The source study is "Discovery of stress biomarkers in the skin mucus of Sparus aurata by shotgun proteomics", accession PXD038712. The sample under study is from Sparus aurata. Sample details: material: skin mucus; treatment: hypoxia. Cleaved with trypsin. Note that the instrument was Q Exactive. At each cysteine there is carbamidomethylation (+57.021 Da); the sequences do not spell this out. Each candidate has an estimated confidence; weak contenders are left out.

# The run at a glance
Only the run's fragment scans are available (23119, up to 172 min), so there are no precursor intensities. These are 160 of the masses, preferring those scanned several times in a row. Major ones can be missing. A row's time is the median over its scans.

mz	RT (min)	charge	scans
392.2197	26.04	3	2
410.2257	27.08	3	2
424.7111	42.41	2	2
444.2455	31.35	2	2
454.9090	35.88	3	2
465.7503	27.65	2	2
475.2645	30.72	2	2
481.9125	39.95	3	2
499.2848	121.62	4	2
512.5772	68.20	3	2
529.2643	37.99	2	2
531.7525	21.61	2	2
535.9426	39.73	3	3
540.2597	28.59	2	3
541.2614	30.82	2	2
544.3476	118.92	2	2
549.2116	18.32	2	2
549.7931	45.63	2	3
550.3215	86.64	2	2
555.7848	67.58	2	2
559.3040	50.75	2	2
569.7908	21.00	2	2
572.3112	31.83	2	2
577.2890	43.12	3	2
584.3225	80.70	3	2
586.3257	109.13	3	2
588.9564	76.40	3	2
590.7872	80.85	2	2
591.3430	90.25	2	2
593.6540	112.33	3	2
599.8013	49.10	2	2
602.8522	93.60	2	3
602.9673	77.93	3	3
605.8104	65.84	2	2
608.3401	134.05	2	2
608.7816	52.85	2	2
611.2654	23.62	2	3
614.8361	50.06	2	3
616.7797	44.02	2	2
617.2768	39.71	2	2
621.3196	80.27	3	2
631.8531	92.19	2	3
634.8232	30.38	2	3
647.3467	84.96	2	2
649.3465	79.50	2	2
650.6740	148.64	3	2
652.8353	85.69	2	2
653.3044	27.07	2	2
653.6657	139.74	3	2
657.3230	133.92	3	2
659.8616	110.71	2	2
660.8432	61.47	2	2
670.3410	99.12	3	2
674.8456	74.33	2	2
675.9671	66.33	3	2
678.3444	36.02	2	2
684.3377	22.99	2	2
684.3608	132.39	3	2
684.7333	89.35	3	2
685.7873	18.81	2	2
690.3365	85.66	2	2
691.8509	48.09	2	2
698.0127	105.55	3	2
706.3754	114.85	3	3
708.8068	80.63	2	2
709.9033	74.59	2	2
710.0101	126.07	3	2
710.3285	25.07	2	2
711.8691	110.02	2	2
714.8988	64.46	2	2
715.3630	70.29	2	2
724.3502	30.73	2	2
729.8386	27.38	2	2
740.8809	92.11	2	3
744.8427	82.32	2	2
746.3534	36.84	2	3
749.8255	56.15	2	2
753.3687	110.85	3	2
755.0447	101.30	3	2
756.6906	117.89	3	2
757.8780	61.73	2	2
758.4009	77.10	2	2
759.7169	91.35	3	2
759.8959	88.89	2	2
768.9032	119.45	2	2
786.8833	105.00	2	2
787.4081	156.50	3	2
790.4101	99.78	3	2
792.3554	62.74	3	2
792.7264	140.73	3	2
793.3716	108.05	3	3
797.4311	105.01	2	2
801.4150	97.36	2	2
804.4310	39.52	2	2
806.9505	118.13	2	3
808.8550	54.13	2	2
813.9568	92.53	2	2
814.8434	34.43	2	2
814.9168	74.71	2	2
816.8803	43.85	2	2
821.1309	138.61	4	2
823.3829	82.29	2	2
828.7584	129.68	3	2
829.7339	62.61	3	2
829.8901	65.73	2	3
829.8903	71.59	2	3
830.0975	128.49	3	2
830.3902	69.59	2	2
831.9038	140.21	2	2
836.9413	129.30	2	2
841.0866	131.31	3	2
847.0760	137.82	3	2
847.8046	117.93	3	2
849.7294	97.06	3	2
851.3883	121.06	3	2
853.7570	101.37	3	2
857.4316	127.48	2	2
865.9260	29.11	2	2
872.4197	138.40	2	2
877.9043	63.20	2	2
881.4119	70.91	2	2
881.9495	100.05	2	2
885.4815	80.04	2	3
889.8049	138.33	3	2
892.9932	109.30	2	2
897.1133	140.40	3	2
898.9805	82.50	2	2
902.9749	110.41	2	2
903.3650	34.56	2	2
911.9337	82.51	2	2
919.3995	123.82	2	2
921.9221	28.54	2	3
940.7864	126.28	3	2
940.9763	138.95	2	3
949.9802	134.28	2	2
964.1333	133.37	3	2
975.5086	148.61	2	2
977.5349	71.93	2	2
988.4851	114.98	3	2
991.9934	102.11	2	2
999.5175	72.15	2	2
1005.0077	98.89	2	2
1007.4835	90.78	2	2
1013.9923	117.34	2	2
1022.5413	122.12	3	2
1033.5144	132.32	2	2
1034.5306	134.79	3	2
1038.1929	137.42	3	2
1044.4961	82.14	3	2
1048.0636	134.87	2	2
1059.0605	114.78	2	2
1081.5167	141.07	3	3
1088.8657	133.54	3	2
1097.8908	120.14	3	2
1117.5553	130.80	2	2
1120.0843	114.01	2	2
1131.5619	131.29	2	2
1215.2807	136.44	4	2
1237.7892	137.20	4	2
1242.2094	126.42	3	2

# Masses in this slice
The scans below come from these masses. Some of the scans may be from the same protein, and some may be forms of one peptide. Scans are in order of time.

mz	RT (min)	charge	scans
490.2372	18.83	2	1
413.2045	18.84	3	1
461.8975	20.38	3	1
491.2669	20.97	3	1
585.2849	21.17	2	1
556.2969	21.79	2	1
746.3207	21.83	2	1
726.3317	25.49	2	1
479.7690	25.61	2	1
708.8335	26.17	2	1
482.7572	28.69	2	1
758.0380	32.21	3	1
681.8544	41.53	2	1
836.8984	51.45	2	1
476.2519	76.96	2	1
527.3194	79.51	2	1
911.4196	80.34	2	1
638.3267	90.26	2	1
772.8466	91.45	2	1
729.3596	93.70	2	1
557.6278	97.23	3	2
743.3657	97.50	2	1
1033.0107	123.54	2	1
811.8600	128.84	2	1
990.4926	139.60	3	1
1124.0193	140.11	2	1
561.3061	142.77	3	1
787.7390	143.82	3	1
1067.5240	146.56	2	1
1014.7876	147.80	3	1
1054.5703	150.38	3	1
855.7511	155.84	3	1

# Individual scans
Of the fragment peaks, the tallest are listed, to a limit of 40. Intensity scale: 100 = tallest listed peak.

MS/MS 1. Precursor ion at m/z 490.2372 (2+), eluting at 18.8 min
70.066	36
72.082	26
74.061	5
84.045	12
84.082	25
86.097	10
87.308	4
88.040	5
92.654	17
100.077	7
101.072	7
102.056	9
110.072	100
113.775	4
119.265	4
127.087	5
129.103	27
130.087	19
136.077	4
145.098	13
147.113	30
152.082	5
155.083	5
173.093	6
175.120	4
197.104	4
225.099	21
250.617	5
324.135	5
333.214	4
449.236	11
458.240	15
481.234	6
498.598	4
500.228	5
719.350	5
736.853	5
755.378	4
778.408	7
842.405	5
Peak assignments:
* 147.11 = y1
* 333.21 = y3
* 755.38 = y6
* 842.41 = y7
* 225.10 = b2
* 500.23 = b4
* 250.62 = b4²⁺
* 324.14 = b5²⁺
* 129.10 = y1-H2O
* 130.09 = y1-NH3
* 778.41 = y7-CH4SO
* 197.10 = a2
* 458.24 = precursor-CH4SO²⁺
* 481.23 = precursor-H2O²⁺
* 72.08 = V immonium
* 84.05 = Q-NH3 immonium
* 84.08 = K-NH3 immonium
* 101.07 = Q immonium
* 110.07 = H immonium
Potential peptides:
1) HSFQM[Oxidation]SVK, firm, 98%

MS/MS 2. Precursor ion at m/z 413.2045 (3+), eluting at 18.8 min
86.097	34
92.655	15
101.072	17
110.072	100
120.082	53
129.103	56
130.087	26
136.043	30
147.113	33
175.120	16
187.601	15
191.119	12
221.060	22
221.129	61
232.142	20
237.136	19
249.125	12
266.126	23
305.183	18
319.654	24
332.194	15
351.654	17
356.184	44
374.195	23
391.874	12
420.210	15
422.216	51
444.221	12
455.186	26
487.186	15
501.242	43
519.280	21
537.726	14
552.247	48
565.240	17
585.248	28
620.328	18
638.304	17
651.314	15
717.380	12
Peak assignments:
* 147.11 = y1
* 305.18 = y3
* 420.21 = y4
* 519.28 = y5
* 620.33 = y6
* 717.38 = y7
* 501.24 = y9²⁺
* 237.14 = b2
* 374.20 = b3
* 187.60 = b3²⁺
* 129.10 = y1-H2O
* 130.09 = y1-NH3
* 356.18 = b3-H2O
* 391.87 = precursor-CH4SO³⁺
* 110.07 = H immonium
Potential peptides:
1) HVHM[Oxidation]PTVDASK, firm, 99%

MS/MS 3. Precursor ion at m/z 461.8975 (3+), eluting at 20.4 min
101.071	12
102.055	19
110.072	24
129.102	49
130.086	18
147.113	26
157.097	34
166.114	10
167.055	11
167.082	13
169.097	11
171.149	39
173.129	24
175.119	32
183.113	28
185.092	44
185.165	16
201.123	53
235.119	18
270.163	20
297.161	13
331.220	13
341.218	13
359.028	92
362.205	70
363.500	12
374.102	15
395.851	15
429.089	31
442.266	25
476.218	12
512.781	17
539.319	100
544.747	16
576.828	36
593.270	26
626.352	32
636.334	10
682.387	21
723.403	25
Peak assignments:
* 175.12 = y1
* 331.22 = y2
* 166.11 = y2²⁺
* 297.16 = y4²⁺
* 476.22 = y7²⁺
* 544.75 = y8²⁺
* 363.50 = y8³⁺
* 593.27 = y9²⁺
* 395.85 = y9³⁺
* 171.15 = a2
* 101.07 = Q immonium
* 110.07 = H immonium
Potential peptides:
1) VVPHDQDFDRR, firm, 99%

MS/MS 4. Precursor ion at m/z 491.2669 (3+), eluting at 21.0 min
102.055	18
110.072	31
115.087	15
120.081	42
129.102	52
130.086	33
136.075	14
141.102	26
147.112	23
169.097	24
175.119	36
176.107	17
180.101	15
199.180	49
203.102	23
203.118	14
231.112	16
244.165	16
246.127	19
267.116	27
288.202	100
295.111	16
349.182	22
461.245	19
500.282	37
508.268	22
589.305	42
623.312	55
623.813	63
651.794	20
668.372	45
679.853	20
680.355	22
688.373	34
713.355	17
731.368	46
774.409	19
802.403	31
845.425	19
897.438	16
Peak assignments:
* 175.12 = y1
* 349.18 = y3
* 731.37 = y7
* 508.27 = y9²⁺
* 623.31 = y11²⁺
* 679.85 = y12²⁺
* 713.36 = y7-H2O
* 199.18 = a2
* 102.06 = E immonium
* 623.81 = y11²⁺ 13C
* 680.36 = y12²⁺ 13C
Potential peptides:
1) IITEQRPVADSSR, firm, 99%

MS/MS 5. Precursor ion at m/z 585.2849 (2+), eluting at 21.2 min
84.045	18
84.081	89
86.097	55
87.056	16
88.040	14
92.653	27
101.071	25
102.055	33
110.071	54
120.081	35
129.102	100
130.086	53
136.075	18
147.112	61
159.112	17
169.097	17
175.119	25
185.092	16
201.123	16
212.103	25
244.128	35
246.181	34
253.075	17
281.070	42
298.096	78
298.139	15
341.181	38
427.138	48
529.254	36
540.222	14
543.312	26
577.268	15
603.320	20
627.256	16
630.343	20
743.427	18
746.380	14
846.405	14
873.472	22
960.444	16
Peak assignments:
* 147.11 = y1
* 246.18 = y2
* 543.31 = y5
* 630.34 = y6
* 743.43 = y7
* 298.10 = b2
* 427.14 = b3
* 540.22 = b4
* 627.26 = b5
* 129.10 = y1-H2O
* 130.09 = y1-NH3
* 298.14 = internal PAE
* 84.05 = E-H2O immonium
* 84.08 = K-NH3 immonium
* 86.10 = L/I immonium
* 102.06 = E immonium
* 110.07 = H immonium
Potential peptides:
1) CHELSPAEVK, firm, 99%

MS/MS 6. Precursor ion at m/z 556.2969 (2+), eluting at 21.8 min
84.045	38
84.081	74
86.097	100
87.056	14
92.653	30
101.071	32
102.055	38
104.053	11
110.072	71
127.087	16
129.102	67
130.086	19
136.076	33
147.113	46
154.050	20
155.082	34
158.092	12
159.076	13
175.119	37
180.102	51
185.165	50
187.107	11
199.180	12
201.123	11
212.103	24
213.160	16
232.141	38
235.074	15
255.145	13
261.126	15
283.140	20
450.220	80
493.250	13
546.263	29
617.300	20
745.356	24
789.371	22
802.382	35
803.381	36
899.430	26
Peak assignments:
* 175.12 = y1
* 232.14 = y2
* 546.26 = y5
* 617.30 = y6
* 745.36 = y8
* 802.38 = y9
* 899.43 = y10
* 450.22 = y10²⁺
* 213.16 = b2
* 158.09 = y1-NH3
* 185.17 = a2
* 212.10 = internal PGG
* 283.14 = internal PGGA
* 84.05 = Q-NH3 immonium
* 86.10 = L/I immonium
* 101.07 = Q immonium
Potential peptides:
1) VIPGGAAAQDGR, firm, 99%

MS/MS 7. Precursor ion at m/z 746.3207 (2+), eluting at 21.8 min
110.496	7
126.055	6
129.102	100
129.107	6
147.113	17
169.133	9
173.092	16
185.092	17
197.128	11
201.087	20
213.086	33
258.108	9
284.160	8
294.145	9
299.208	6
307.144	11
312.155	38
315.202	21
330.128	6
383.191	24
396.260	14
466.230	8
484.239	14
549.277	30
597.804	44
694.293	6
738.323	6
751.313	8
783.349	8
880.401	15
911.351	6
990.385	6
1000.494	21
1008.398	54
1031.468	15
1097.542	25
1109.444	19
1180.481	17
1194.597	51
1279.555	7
Peak assignments:
* 147.11 = y1
* 307.14 = y2
* 694.29 = y5
* 751.31 = y6
* 911.35 = y7
* 1008.40 = y8
* 1109.44 = y9
* 1180.48 = y10
* 1279.56 = y11
* 213.09 = b2
* 312.16 = b3
* 383.19 = b4
* 484.24 = b5
* 129.10 = y1-H2O
* 990.39 = y8-H2O
* 294.15 = b3-H2O
* 466.23 = b5-H2O
* 185.09 = a2
* 284.16 = a3
* 169.13 = internal PV-CO
* 173.09 = internal AT
* 197.13 = internal PV
Potential peptides:
1) DPVATPCGHSYCK, firm, 99%

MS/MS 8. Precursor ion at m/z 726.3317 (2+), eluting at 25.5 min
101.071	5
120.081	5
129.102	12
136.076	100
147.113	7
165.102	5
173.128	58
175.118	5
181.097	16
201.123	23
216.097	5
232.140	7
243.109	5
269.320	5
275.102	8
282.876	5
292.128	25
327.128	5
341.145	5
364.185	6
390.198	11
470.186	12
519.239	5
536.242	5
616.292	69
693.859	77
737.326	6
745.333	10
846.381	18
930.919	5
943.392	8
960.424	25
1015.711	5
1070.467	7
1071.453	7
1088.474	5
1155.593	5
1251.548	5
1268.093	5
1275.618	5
Peak assignments:
* 147.11 = y1
* 390.20 = y3
* 519.24 = y4
* 616.29 = y5
* 745.33 = y6
* 846.38 = y7
* 960.42 = y8
* 1088.47 = y9
* 1251.55 = y10
* 201.12 = b2
* 364.19 = b3
* 129.10 = y1-H2O
* 943.39 = y8-NH3
* 1070.47 = y9-H2O
* 1071.45 = y9-NH3
* 173.13 = a2
* 216.10 = internal NT
* 243.11 = internal QN
* 292.13 = internal YQ
* 341.15 = internal PEN
* 470.19 = internal EPEN
* 101.07 = Q immonium
* 136.08 = Y immonium
Potential peptides:
1) SLYQNTEPENEK, good, 90%

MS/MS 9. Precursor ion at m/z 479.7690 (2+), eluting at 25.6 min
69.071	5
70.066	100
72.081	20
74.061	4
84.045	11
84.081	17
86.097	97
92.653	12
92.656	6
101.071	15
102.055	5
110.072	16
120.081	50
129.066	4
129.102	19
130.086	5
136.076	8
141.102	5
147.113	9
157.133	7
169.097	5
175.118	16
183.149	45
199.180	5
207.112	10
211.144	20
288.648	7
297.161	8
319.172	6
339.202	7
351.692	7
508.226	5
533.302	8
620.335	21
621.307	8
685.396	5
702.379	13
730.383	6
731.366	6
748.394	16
Peak assignments:
* 175.12 = y1
* 319.17 = y3
* 533.30 = y5
* 620.34 = y6
* 748.39 = y7
* 211.14 = b2
* 339.20 = b3
* 730.38 = y7-H2O
* 731.37 = y7-NH3
* 183.15 = a2
* 70.07 = P immonium
* 74.06 = T immonium
* 84.05 = Q-NH3 immonium
* 86.10 = L/I immonium
* 101.07 = Q immonium
Potential peptides:
1) PLQSTLSGR, firm, 99%

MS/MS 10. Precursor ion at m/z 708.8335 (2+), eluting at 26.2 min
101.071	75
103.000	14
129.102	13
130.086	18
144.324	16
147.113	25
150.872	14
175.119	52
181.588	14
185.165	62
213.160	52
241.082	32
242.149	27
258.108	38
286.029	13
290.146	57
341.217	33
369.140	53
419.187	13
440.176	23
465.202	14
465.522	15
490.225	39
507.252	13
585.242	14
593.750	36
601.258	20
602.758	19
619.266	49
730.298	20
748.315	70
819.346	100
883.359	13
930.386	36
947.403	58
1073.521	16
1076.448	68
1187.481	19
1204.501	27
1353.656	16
Peak assignments:
* 175.12 = y1
* 290.15 = y2
* 419.19 = y3
* 490.23 = y4
* 619.27 = y5
* 748.32 = y6
* 819.35 = y7
* 947.40 = y8
* 1076.45 = y9
* 1204.50 = y10
* 602.76 = y10²⁺
* 213.16 = b2
* 341.22 = b3
* 601.26 = y5-H2O
* 730.30 = y6-H2O
* 930.39 = y8-NH3
* 465.20 = y8-H2O²⁺
* 1187.48 = y10-NH3
* 593.75 = y10-H2O²⁺
* 185.17 = a2
* 242.15 = internal LQ
* 258.11 = internal QE
* 101.07 = Q immonium
Potential peptides:
1) VLQEQAEEAEDR, firm, 99%

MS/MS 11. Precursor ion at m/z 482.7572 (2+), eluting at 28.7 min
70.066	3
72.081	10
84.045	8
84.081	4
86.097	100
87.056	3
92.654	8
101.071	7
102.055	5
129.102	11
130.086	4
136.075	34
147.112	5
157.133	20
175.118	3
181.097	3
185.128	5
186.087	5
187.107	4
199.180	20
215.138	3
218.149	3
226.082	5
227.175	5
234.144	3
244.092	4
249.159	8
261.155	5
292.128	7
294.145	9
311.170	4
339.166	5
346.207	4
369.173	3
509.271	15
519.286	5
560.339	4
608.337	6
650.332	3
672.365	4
Peak assignments:
* 147.11 = y1
* 218.15 = y2
* 346.21 = y3
* 509.27 = y4
* 608.34 = y5
* 244.09 = b2
* 129.10 = y1-H2O
* 130.09 = y1-NH3
* 226.08 = b2-H2O
* 339.17 = b3-H2O
* 102.06 = a1
* 292.13 = internal YQ
* 72.08 = V immonium
* 84.05 = E-H2O immonium
* 84.08 = K-NH3 immonium
* 86.10 = L/I immonium
* 87.06 = N immonium
* 101.07 = Q immonium
* 136.08 = Y immonium
Potential peptides:
1) ENLVYQAK, firm, 99%

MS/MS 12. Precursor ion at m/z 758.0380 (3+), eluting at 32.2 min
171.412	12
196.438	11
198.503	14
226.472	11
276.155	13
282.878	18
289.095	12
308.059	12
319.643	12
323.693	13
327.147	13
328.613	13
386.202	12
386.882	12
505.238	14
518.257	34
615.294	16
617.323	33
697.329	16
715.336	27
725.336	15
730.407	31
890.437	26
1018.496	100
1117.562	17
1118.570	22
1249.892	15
Peak assignments:
* 276.16 = y2
* 518.26 = y4
* 617.32 = y5
* 730.41 = y6
* 890.44 = y7
* 1018.50 = y9
* 1117.56 = y10
* 715.34 = b7
* 386.20 = y3-H2O
* 697.33 = b7-H2O
* 505.24 = b10-H2O²⁺
* 289.10 = internal GAC
* 1118.57 = y10 13C
Potential peptides:
1) AAQNSKDPNTQVGACIVNQEK, good, 90%

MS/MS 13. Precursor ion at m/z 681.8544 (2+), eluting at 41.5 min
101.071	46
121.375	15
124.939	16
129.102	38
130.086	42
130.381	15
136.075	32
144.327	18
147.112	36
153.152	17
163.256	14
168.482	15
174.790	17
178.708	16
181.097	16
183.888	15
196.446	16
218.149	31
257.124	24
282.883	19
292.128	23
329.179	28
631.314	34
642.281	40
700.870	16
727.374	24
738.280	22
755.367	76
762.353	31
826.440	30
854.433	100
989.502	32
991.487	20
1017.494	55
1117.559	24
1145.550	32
Relative to scan 11, the neutral mass is about 398.19 Da heavier. The peaks in common include that scan's y1 and y2. Shifted by that mass: scan 11's b2 to 642.28 (b5 here).
Peak assignments:
* 147.11 = y1
* 218.15 = y2
* 642.28 = b5
* 755.37 = b6
* 854.43 = b7
* 1017.49 = b8
* 1145.55 = b9
* 129.10 = y1-H2O
* 130.09 = y1-NH3
* 329.18 = y3-NH3
* 727.37 = a6
* 826.44 = a7
* 989.50 = a8
* 1117.56 = a9
* 292.13 = internal YQ
* 101.07 = Q immonium
* 136.08 = Y immonium
Potential peptides:
1) [Acetyl]-AERENLVYQAK, firm, 99%

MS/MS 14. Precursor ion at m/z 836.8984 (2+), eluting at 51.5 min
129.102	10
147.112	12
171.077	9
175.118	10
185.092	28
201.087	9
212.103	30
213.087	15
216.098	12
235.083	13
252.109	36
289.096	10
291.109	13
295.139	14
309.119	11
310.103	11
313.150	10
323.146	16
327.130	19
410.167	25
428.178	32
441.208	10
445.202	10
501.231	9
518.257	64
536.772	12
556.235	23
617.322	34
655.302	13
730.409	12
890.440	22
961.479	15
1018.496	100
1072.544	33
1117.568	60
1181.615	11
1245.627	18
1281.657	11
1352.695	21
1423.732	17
Relative to scan 12, the neutral mass is about 599.31 Da lighter. The peaks in common include scan 12's y4, y5, y6, y7, y9 and y10.
Peak assignments:
* 147.11 = y1
* 518.26 = y4
* 617.32 = y5
* 730.41 = y6
* 890.44 = y7
* 961.48 = y8
* 1018.50 = y9
* 1117.57 = y10
* 1245.63 = y11
* 213.09 = b2
* 327.13 = b3
* 428.18 = b4
* 556.24 = b5
* 655.30 = b6
* 129.10 = y1-H2O
* 501.23 = y4-NH3
* 309.12 = b3-H2O
* 310.10 = b3-NH3
* 410.17 = b4-H2O
* 185.09 = a2
* 212.10 = internal PN
* 216.10 = internal NT
* 289.10 = internal GAC
* 295.14 = internal PNT-H2O
* 313.15 = internal PNT
* 441.21 = internal PNTQ
Potential peptides:
1) DPNTQVGACIVNQEK, firm, 99%

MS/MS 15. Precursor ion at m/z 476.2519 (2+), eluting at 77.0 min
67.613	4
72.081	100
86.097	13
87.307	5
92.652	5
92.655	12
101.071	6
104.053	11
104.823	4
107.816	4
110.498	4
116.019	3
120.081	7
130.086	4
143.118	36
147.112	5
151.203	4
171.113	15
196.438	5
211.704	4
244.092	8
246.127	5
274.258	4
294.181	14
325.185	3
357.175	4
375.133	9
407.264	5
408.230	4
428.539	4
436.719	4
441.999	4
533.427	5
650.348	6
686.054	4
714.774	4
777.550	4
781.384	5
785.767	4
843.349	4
Peak assignments:
* 147.11 = y1
* 294.18 = y2
* 407.26 = y3
* 650.35 = y5
* 781.38 = y6
* 171.11 = b2
* 130.09 = y1-NH3
* 143.12 = a2
* 244.09 = internal DQ
* 357.18 = internal DQL
* 375.13 = internal MDQ
* 72.08 = V immonium
* 86.10 = L/I immonium
* 101.07 = Q immonium
* 104.05 = M immonium
* 120.08 = F immonium
Potential peptides:
1) VAMDQLFK, firm, 99%

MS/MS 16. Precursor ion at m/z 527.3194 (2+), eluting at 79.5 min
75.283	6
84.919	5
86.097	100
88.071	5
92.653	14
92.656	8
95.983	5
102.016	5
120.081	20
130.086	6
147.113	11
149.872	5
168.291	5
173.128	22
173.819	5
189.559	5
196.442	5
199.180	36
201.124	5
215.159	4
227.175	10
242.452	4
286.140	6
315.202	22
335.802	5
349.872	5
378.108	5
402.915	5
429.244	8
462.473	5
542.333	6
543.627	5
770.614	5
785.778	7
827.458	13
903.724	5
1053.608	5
Peak assignments:
* 147.11 = y1
* 315.20 = y3
* 429.24 = y4
* 542.33 = y5
* 827.46 = y8
* 227.18 = b2
* 130.09 = y1-NH3
* 201.12 = y2-NH3
* 199.18 = a2
* 286.14 = internal GID
* 86.10 = L/I immonium
Potential peptides:
1) IIGIDLNPAK, firm, 99%

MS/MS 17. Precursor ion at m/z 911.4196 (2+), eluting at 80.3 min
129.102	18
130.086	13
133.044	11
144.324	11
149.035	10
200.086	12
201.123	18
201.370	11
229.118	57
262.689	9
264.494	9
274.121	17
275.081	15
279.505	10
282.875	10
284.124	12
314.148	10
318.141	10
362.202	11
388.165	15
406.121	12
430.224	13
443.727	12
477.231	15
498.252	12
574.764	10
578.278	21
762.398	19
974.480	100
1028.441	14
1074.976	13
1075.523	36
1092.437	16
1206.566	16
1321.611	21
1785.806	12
Peak assignments:
* 362.20 = y3
* 477.23 = y4
* 578.28 = y5
* 762.40 = y7
* 974.48 = y9
* 1075.52 = y10
* 1206.57 = y11
* 229.12 = b2
* 129.10 = y1-H2O
* 130.09 = y1-NH3
* 201.12 = a2
* 274.12 = internal IC
* 275.08 = internal CN
* 284.12 = internal PDA
* 388.17 = internal ICN
* 406.12 = internal CNM
* 498.25 = internal PDALT
* 133.04 = C(cam) immonium
Potential peptides:
1) VEICNMTPDALTDNTK, firm, 99%

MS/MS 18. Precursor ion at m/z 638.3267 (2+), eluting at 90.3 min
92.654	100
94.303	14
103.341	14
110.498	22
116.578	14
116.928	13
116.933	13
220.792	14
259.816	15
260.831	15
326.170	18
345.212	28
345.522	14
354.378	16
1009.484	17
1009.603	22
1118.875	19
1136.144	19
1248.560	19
Peak assignments:
* 345.21 = y3
* 326.17 = b3
Potential peptides:
1) DPLAELEYPTK, tentative, 50%

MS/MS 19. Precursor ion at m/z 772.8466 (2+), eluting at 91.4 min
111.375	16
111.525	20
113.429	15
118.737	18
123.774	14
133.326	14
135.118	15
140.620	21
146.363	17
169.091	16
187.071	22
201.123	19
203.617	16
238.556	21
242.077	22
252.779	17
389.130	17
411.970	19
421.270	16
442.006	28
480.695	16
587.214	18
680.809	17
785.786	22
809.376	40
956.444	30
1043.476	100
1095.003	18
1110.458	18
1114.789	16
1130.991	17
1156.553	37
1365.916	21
Peak assignments:
* 809.38 = y6
* 956.44 = y7
* 1043.48 = y8
* 1156.55 = y9
* 389.13 = b4
* 242.08 = b3-H2O
Potential peptides:
1) DSGELSFYDVEQR, good, 90%

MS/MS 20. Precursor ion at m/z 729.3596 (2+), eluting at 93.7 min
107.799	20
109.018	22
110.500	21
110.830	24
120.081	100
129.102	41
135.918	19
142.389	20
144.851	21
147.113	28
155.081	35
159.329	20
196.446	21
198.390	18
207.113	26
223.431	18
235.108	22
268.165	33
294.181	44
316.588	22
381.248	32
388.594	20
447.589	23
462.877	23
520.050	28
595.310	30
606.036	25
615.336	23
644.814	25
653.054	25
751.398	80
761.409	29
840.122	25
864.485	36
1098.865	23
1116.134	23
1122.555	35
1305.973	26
Peak assignments:
* 147.11 = y1
* 294.18 = y2
* 595.31 = y5
* 751.40 = y7
* 864.49 = y8
* 1122.56 = y10
* 235.11 = b2
* 129.10 = y1-H2O
* 207.11 = a2
* 120.08 = F immonium
Potential peptides:
1) FSTEELGVATEFK, firm, 99%

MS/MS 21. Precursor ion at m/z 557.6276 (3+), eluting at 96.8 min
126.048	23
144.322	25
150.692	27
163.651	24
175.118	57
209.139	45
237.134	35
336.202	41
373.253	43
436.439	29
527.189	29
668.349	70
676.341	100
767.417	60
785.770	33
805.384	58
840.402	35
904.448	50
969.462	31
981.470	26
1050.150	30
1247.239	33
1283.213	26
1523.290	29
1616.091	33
Peak assignments:
* 175.12 = y1
* 676.34 = y6
* 904.45 = y8
* 767.42 = b6
Potential peptides:
1) LHKPYQLDLDAAMR, tentative, 60%

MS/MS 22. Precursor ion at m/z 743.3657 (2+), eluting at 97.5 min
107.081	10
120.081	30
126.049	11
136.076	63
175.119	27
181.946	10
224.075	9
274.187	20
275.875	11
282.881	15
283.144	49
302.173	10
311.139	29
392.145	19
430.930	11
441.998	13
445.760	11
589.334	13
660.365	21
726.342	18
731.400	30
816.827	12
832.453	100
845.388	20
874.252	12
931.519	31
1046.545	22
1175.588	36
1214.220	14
Peak assignments:
* 175.12 = y1
* 274.19 = y2
* 589.33 = y5
* 660.37 = y6
* 731.40 = y7
* 832.45 = y8
* 931.52 = y9
* 1046.55 = y10
* 1175.59 = y11
* 311.14 = b2
* 283.14 = a2
* 392.15 = internal FED
* 120.08 = F immonium
* 136.08 = Y immonium
Potential peptides:
1) YFEDVTAAVSEVR, firm, 99%

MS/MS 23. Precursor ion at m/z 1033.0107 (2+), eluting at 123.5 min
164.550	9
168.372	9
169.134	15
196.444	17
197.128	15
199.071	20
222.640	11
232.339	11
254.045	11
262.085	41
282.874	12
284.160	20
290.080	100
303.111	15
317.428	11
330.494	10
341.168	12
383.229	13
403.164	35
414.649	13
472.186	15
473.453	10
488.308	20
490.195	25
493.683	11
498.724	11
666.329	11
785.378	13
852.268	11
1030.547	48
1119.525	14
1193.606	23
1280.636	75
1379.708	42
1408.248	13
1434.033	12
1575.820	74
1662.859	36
Peak assignments:
* 488.31 = y4
* 1030.55 = y10
* 1193.61 = y11
* 1280.64 = y12
* 1379.71 = y13
* 1575.82 = y15
* 1662.86 = y16
* 290.08 = b2
* 403.16 = b3
* 490.20 = b4
* 785.38 = b7
* 472.19 = b4-H2O
* 262.09 = a2
* 169.13 = internal PV-CO
* 197.13 = internal PV
* 284.16 = internal SPV
* 383.23 = internal SPVV
Potential peptides:
1) CEISPVVSYGGEGLEELVK, good, 90%

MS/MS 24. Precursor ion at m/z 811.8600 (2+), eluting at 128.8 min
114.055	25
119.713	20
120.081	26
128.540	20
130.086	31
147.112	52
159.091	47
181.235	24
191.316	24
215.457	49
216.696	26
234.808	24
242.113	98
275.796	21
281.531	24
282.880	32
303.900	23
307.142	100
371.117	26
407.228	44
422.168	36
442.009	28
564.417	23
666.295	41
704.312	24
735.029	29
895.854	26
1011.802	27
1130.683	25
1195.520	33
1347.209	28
Peak assignments:
* 147.11 = y1
* 307.14 = y2
* 422.17 = y3
* 666.30 = y5
* 1195.52 = y9
* 114.06 = b1
* 242.11 = b2
* 130.09 = y1-NH3
* 159.09 = W immonium
Potential peptides:
1) [Acetyl]-AQWCQLQMLDCK, firm, 99%

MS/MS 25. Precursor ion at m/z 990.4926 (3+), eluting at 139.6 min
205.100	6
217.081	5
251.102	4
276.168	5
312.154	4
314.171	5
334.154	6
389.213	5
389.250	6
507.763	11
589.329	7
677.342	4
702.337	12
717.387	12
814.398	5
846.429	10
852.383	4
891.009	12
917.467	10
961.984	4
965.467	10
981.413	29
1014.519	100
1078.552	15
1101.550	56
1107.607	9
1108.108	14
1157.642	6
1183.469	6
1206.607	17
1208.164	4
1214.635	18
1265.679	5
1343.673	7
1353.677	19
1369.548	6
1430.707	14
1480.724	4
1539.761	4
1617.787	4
Peak assignments:
* 276.17 = y2
* 389.25 = y3
* 589.33 = y5
* 717.39 = y6
* 846.43 = y7
* 917.47 = y8
* 1014.52 = y9
* 507.76 = y9²⁺
* 1101.55 = y10
* 1214.64 = y11
* 1343.67 = y12
* 1430.71 = y13
* 314.17 = b3
* 852.38 = b8
* 965.47 = b9
* 1078.55 = b10
* 1206.61 = b11
* 1353.68 = b12
* 677.34 = b12²⁺
* 1539.76 = b13
* 217.08 = internal SE
* 334.15 = internal FW
Potential peptides:
1) LAEADQSHLLQFWSELSPAEQAELTR, firm, 99%

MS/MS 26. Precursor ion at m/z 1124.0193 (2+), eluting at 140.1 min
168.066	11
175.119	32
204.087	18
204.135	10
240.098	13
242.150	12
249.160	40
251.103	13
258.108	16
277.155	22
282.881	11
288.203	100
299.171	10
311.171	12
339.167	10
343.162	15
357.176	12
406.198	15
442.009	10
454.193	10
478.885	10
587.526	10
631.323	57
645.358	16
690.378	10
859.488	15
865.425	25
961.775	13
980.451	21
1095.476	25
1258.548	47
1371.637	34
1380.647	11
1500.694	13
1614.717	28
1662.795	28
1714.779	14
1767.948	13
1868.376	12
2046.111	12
Peak assignments:
* 175.12 = y1
* 288.20 = y2
* 631.32 = y5
* 865.43 = y7
* 980.45 = y8
* 1095.48 = y9
* 1258.55 = y10
* 1371.64 = y11
* 1614.72 = y13
* 277.16 = b2
* 406.20 = b3
* 249.16 = a2
* 240.10 = internal EQ-H2O
* 242.15 = internal QL
* 258.11 = internal EQ
* 339.17 = internal EQV-H2O
* 343.16 = internal QVD
* 357.18 = internal EQV
Potential peptides:
1) YLEQVDQLYDDSFPMDIR, firm, 99%

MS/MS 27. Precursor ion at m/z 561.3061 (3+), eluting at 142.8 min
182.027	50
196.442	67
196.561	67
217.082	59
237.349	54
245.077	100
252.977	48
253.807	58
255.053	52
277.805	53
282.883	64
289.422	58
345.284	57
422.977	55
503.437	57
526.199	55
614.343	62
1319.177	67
Peak assignments:
* 614.34 = y5
* 245.08 = b2
* 217.08 = a2
Potential peptides:
1) DEILFSLLHPGWVR, tentative, 60%

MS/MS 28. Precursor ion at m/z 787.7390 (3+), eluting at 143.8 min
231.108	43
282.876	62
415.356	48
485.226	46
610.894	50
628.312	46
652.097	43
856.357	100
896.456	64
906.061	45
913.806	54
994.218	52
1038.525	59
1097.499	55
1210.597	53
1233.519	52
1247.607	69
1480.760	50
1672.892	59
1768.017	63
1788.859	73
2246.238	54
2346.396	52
Peak assignments:
* 896.46 = y8
* 1038.53 = y10
* 856.36 = b7
* 485.23 = b8²⁺
* 1097.50 = b9
* 1210.60 = b10
Potential peptides:
1) NYHPN[Deamidated]TQIQILAAGAETMLFK, tentative, 40%
2) N[Deamidated]YHPNTQIQILAAGAETMLFK, tentative, 40%
3) NYHPNTQ[Deamidated]IQILAAGAETMLFK, speculative, 5%
Same sequence; the site is what is uncertain.

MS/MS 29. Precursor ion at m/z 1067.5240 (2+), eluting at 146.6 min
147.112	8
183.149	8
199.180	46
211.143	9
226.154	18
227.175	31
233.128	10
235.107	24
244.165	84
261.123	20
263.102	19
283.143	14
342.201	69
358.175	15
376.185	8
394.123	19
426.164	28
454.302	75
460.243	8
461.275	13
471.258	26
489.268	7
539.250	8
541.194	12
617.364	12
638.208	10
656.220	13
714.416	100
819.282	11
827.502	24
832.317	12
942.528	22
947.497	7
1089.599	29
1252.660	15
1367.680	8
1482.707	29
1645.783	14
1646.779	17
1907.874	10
Peak assignments:
* 147.11 = y1
* 244.17 = y2
* 454.30 = y4
* 617.36 = y5
* 714.42 = y6
* 827.50 = y7
* 942.53 = y8
* 1089.60 = y9
* 1252.66 = y10
* 1367.68 = y11
* 1482.71 = y12
* 1645.78 = y13
* 1907.87 = y15
* 227.18 = b2
* 342.20 = b3
* 489.27 = b4
* 226.15 = y2-H2O
* 471.26 = b4-H2O
* 199.18 = a2
* 461.28 = a4
* 183.15 = internal IP-CO
* 211.14 = internal IP
* 233.13 = internal PY-CO
* 235.11 = internal DF-CO
* 261.12 = internal PY
* 263.10 = internal DF
* 358.18 = internal PYP
* 376.19 = internal LDF
* 394.12 = internal YDD
* 426.16 = internal DFY
* 539.25 = internal LDFY
* 541.19 = internal DFYD
* 1646.78 = y13 13C
Potential peptides:
1) LLDFYDDYFDIPYPLPK, firm, 99%

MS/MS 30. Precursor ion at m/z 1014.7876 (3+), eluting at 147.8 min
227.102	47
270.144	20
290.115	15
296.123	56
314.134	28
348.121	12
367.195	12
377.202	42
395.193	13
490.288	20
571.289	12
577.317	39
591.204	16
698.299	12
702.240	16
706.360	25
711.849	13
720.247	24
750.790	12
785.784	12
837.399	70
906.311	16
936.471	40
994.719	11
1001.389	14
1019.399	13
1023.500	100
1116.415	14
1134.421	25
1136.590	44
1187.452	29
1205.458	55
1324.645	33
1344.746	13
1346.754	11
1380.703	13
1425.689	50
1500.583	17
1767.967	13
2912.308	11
Peak assignments:
* 377.20 = y3
* 490.29 = y4
* 577.32 = y5
* 706.36 = y6
* 837.40 = y7
* 936.47 = y8
* 1023.50 = y9
* 1136.59 = y10
* 1324.65 = y12
* 1425.69 = y13
* 348.12 = b3
* 591.20 = b6
* 720.25 = b7
* 906.31 = b9
* 1019.40 = b10
* 1134.42 = b11
* 1205.46 = b12
* 702.24 = b7-H2O
* 1001.39 = b10-H2O
* 1116.42 = b11-H2O
* 1187.45 = b12-H2O
* 1500.58 = b15-H2O
* 227.10 = internal PE
* 290.12 = internal TGM
* 296.12 = internal PES-H2O
* 314.13 = internal PES
Potential peptides:
1) TDMGGEEGEIDAPESVTGMLSVMESLTEK, firm, 99%

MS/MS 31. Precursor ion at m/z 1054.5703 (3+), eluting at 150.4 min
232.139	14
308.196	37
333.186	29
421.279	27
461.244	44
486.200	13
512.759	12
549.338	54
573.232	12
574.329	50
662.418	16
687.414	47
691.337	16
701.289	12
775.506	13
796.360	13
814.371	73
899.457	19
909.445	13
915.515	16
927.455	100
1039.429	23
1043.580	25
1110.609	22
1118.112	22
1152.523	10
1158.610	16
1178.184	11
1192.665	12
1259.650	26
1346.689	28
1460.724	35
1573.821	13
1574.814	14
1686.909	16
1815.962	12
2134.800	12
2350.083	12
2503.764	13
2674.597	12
Peak assignments:
* 232.14 = y2
* 333.19 = y3
* 461.24 = y4
* 574.33 = y5
* 687.41 = y6
* 915.52 = y8
* 1043.58 = y9
* 1158.61 = y10
* 1259.65 = y11
* 1346.69 = y12
* 1460.72 = y13
* 1573.82 = y14
* 1686.91 = y15
* 1118.11 = y20²⁺
* 573.23 = b5
* 701.29 = b7
* 814.37 = b8
* 927.46 = b9
* 899.46 = y16-NH3²⁺
* 796.36 = b8-H2O
* 909.45 = b9-H2O
* 308.20 = internal IPP
* 421.28 = internal LIPP
* 486.20 = internal PCVE
* 549.34 = internal PPLIQ
* 662.42 = internal PPLIQL
* 1574.81 = y14 13C
Potential peptides:
1) SPCVEAGLIPPLIQLLNSTDQEVLLQTGR, firm, 99%

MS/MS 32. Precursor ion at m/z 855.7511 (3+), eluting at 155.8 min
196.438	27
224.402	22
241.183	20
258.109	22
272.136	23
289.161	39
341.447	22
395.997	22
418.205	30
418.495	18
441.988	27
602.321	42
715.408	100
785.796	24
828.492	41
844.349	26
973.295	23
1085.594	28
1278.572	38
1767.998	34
Peak assignments: no assignments
Potential peptides: unassigned

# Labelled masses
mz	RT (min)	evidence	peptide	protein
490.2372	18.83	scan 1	HSFQM[Oxidation]SVK	ERAP1
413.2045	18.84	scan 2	HVHM[Oxidation]PTVDASK	si:ch211-166a6.5
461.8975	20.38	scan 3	VVPHDQDFDRR	CAPN9
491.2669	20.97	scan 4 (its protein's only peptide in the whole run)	IITEQRPVADSSR	VWFA domain-containing protein (A0A671VD88) (rests on one peptide)
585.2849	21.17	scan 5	CHELSPAEVK	TES
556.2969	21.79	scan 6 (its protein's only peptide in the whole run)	VIPGGAAAQDGR	a variant or close relative of Disks large homolog 1 (A0A671YPS3) (rests on one peptide)
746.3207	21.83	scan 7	DPVATPCGHSYCK	a variant or close relative of Tripartite motif-containing protein 16-like (A0A671VRY4)
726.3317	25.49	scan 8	SLYQNTEPENEK	RAP1GDS1
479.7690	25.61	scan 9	PLQSTLSGR	CAPN9
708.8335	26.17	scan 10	VLQEQAEEAEDR	Tropomyosin alpha-3 chain-like (A0A671UX99)
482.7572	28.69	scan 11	ENLVYQAK	14-3-3 protein epsilon (A0A671W001)
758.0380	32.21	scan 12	AAQNSKDPNTQVGACIVNQEK	Deoxycytidylate deaminase (A0A671W2G8)
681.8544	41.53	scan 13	[Acetyl]-AERENLVYQAK	14-3-3 protein epsilon (A0A671W001)
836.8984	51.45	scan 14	DPNTQVGACIVNQEK	Deoxycytidylate deaminase (A0A671W2G8)
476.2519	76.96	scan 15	VAMDQLFK	PRDX5
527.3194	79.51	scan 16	IIGIDLNPAK	Alcohol dehydrogenase class-3 (P79896)
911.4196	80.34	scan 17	VEICNMTPDALTDNTK	CAPN9
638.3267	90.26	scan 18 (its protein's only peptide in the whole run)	DPLAELEYPTK (only a guess)	PITHD1, if the peptide is right (rests on one peptide)
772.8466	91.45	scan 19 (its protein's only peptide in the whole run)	DSGELSFYDVEQR	Ig-like domain-containing protein (A0A671TMW5) (rests on one peptide)
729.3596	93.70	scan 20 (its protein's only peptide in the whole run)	FSTEELGVATEFK	TNFAIP8L2 (rests on one peptide)
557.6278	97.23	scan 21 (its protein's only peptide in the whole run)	LHKPYQLDLDAAMR (uncertain)	GALNT8, if the peptide is right (rests on one peptide)
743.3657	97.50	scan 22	YFEDVTAAVSEVR	Tripartite motif-containing protein 16-like (A0A671VRY4)
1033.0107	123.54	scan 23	CEISPVVSYGGEGLEELVK	UAP1
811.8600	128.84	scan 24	[Acetyl]-AQWCQLQMLDCK	STAT1
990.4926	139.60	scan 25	LAEADQSHLLQFWSELSPAEQAELTR	UAP1
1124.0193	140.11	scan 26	YLEQVDQLYDDSFPMDIR	STAT1
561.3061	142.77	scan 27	DEILFSLLHPGWVR (uncertain)	C-factor-like (A0A671YWK5), if the peptide is right
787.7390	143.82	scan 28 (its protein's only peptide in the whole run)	NYHPN[Deamidated]TQIQILAAGAETMLFK (site uncertain)	scinla (rests on one peptide)
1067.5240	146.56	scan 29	LLDFYDDYFDIPYPLPK	ERAP1
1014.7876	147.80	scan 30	TDMGGEEGEIDAPESVTGMLSVMESLTEK	C-factor-like (A0A671YWK5)
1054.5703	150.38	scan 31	SPCVEAGLIPPLIQLLNSTDQEVLLQTGR	RAP1GDS1
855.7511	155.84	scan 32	unassigned	-

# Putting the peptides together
- Scans 1 and 29: 2 peptides of Aminopeptidase (ERAP1, A0A671WWM2). These scans cover residues 278-294 and 785-792 of its 940 residues.
- Scans 3, 9 and 17: 3 peptides of Calpain 9 (CAPN9, A0A671TLG5). These scans cover residues 2-10, 112-122 and 326-341 of its 685 residues.
- Scans 7 and 22: 2 peptides of Tripartite motif-containing protein 16-like (A0A671VRY4) or of its close relatives.
- Scans 8 and 31: 2 peptides of Rap1 GTPase-GDP dissociation stimulator 1 (RAP1GDS1, A0A671UIR1). These scans cover residues 83-111 and 142-153 of its 607 residues.
- Scans 11 and 13: 2 peptides of 14-3-3 protein epsilon (LOC115593449, A0A671W001). These scans cover residues 2-12 of its 256 residues.
- Scans 12 and 14: 2 peptides of Deoxycytidylate deaminase (LOC115581070, A0A671W2G8). These scans cover residues 11-31 of its 141 residues.
- Scans 23 and 25: 2 peptides of UDP-N-acetylhexosamine pyrophosphorylase (UAP1, A0A671W0J6). These scans cover residues 12-37 and 483-501 of its 524 residues.
- Scans 24 and 26: 2 peptides of Signal transducer and activator of transcription (STAT1, A0A671XHP9). These scans cover residues 2-31 of its 763 residues.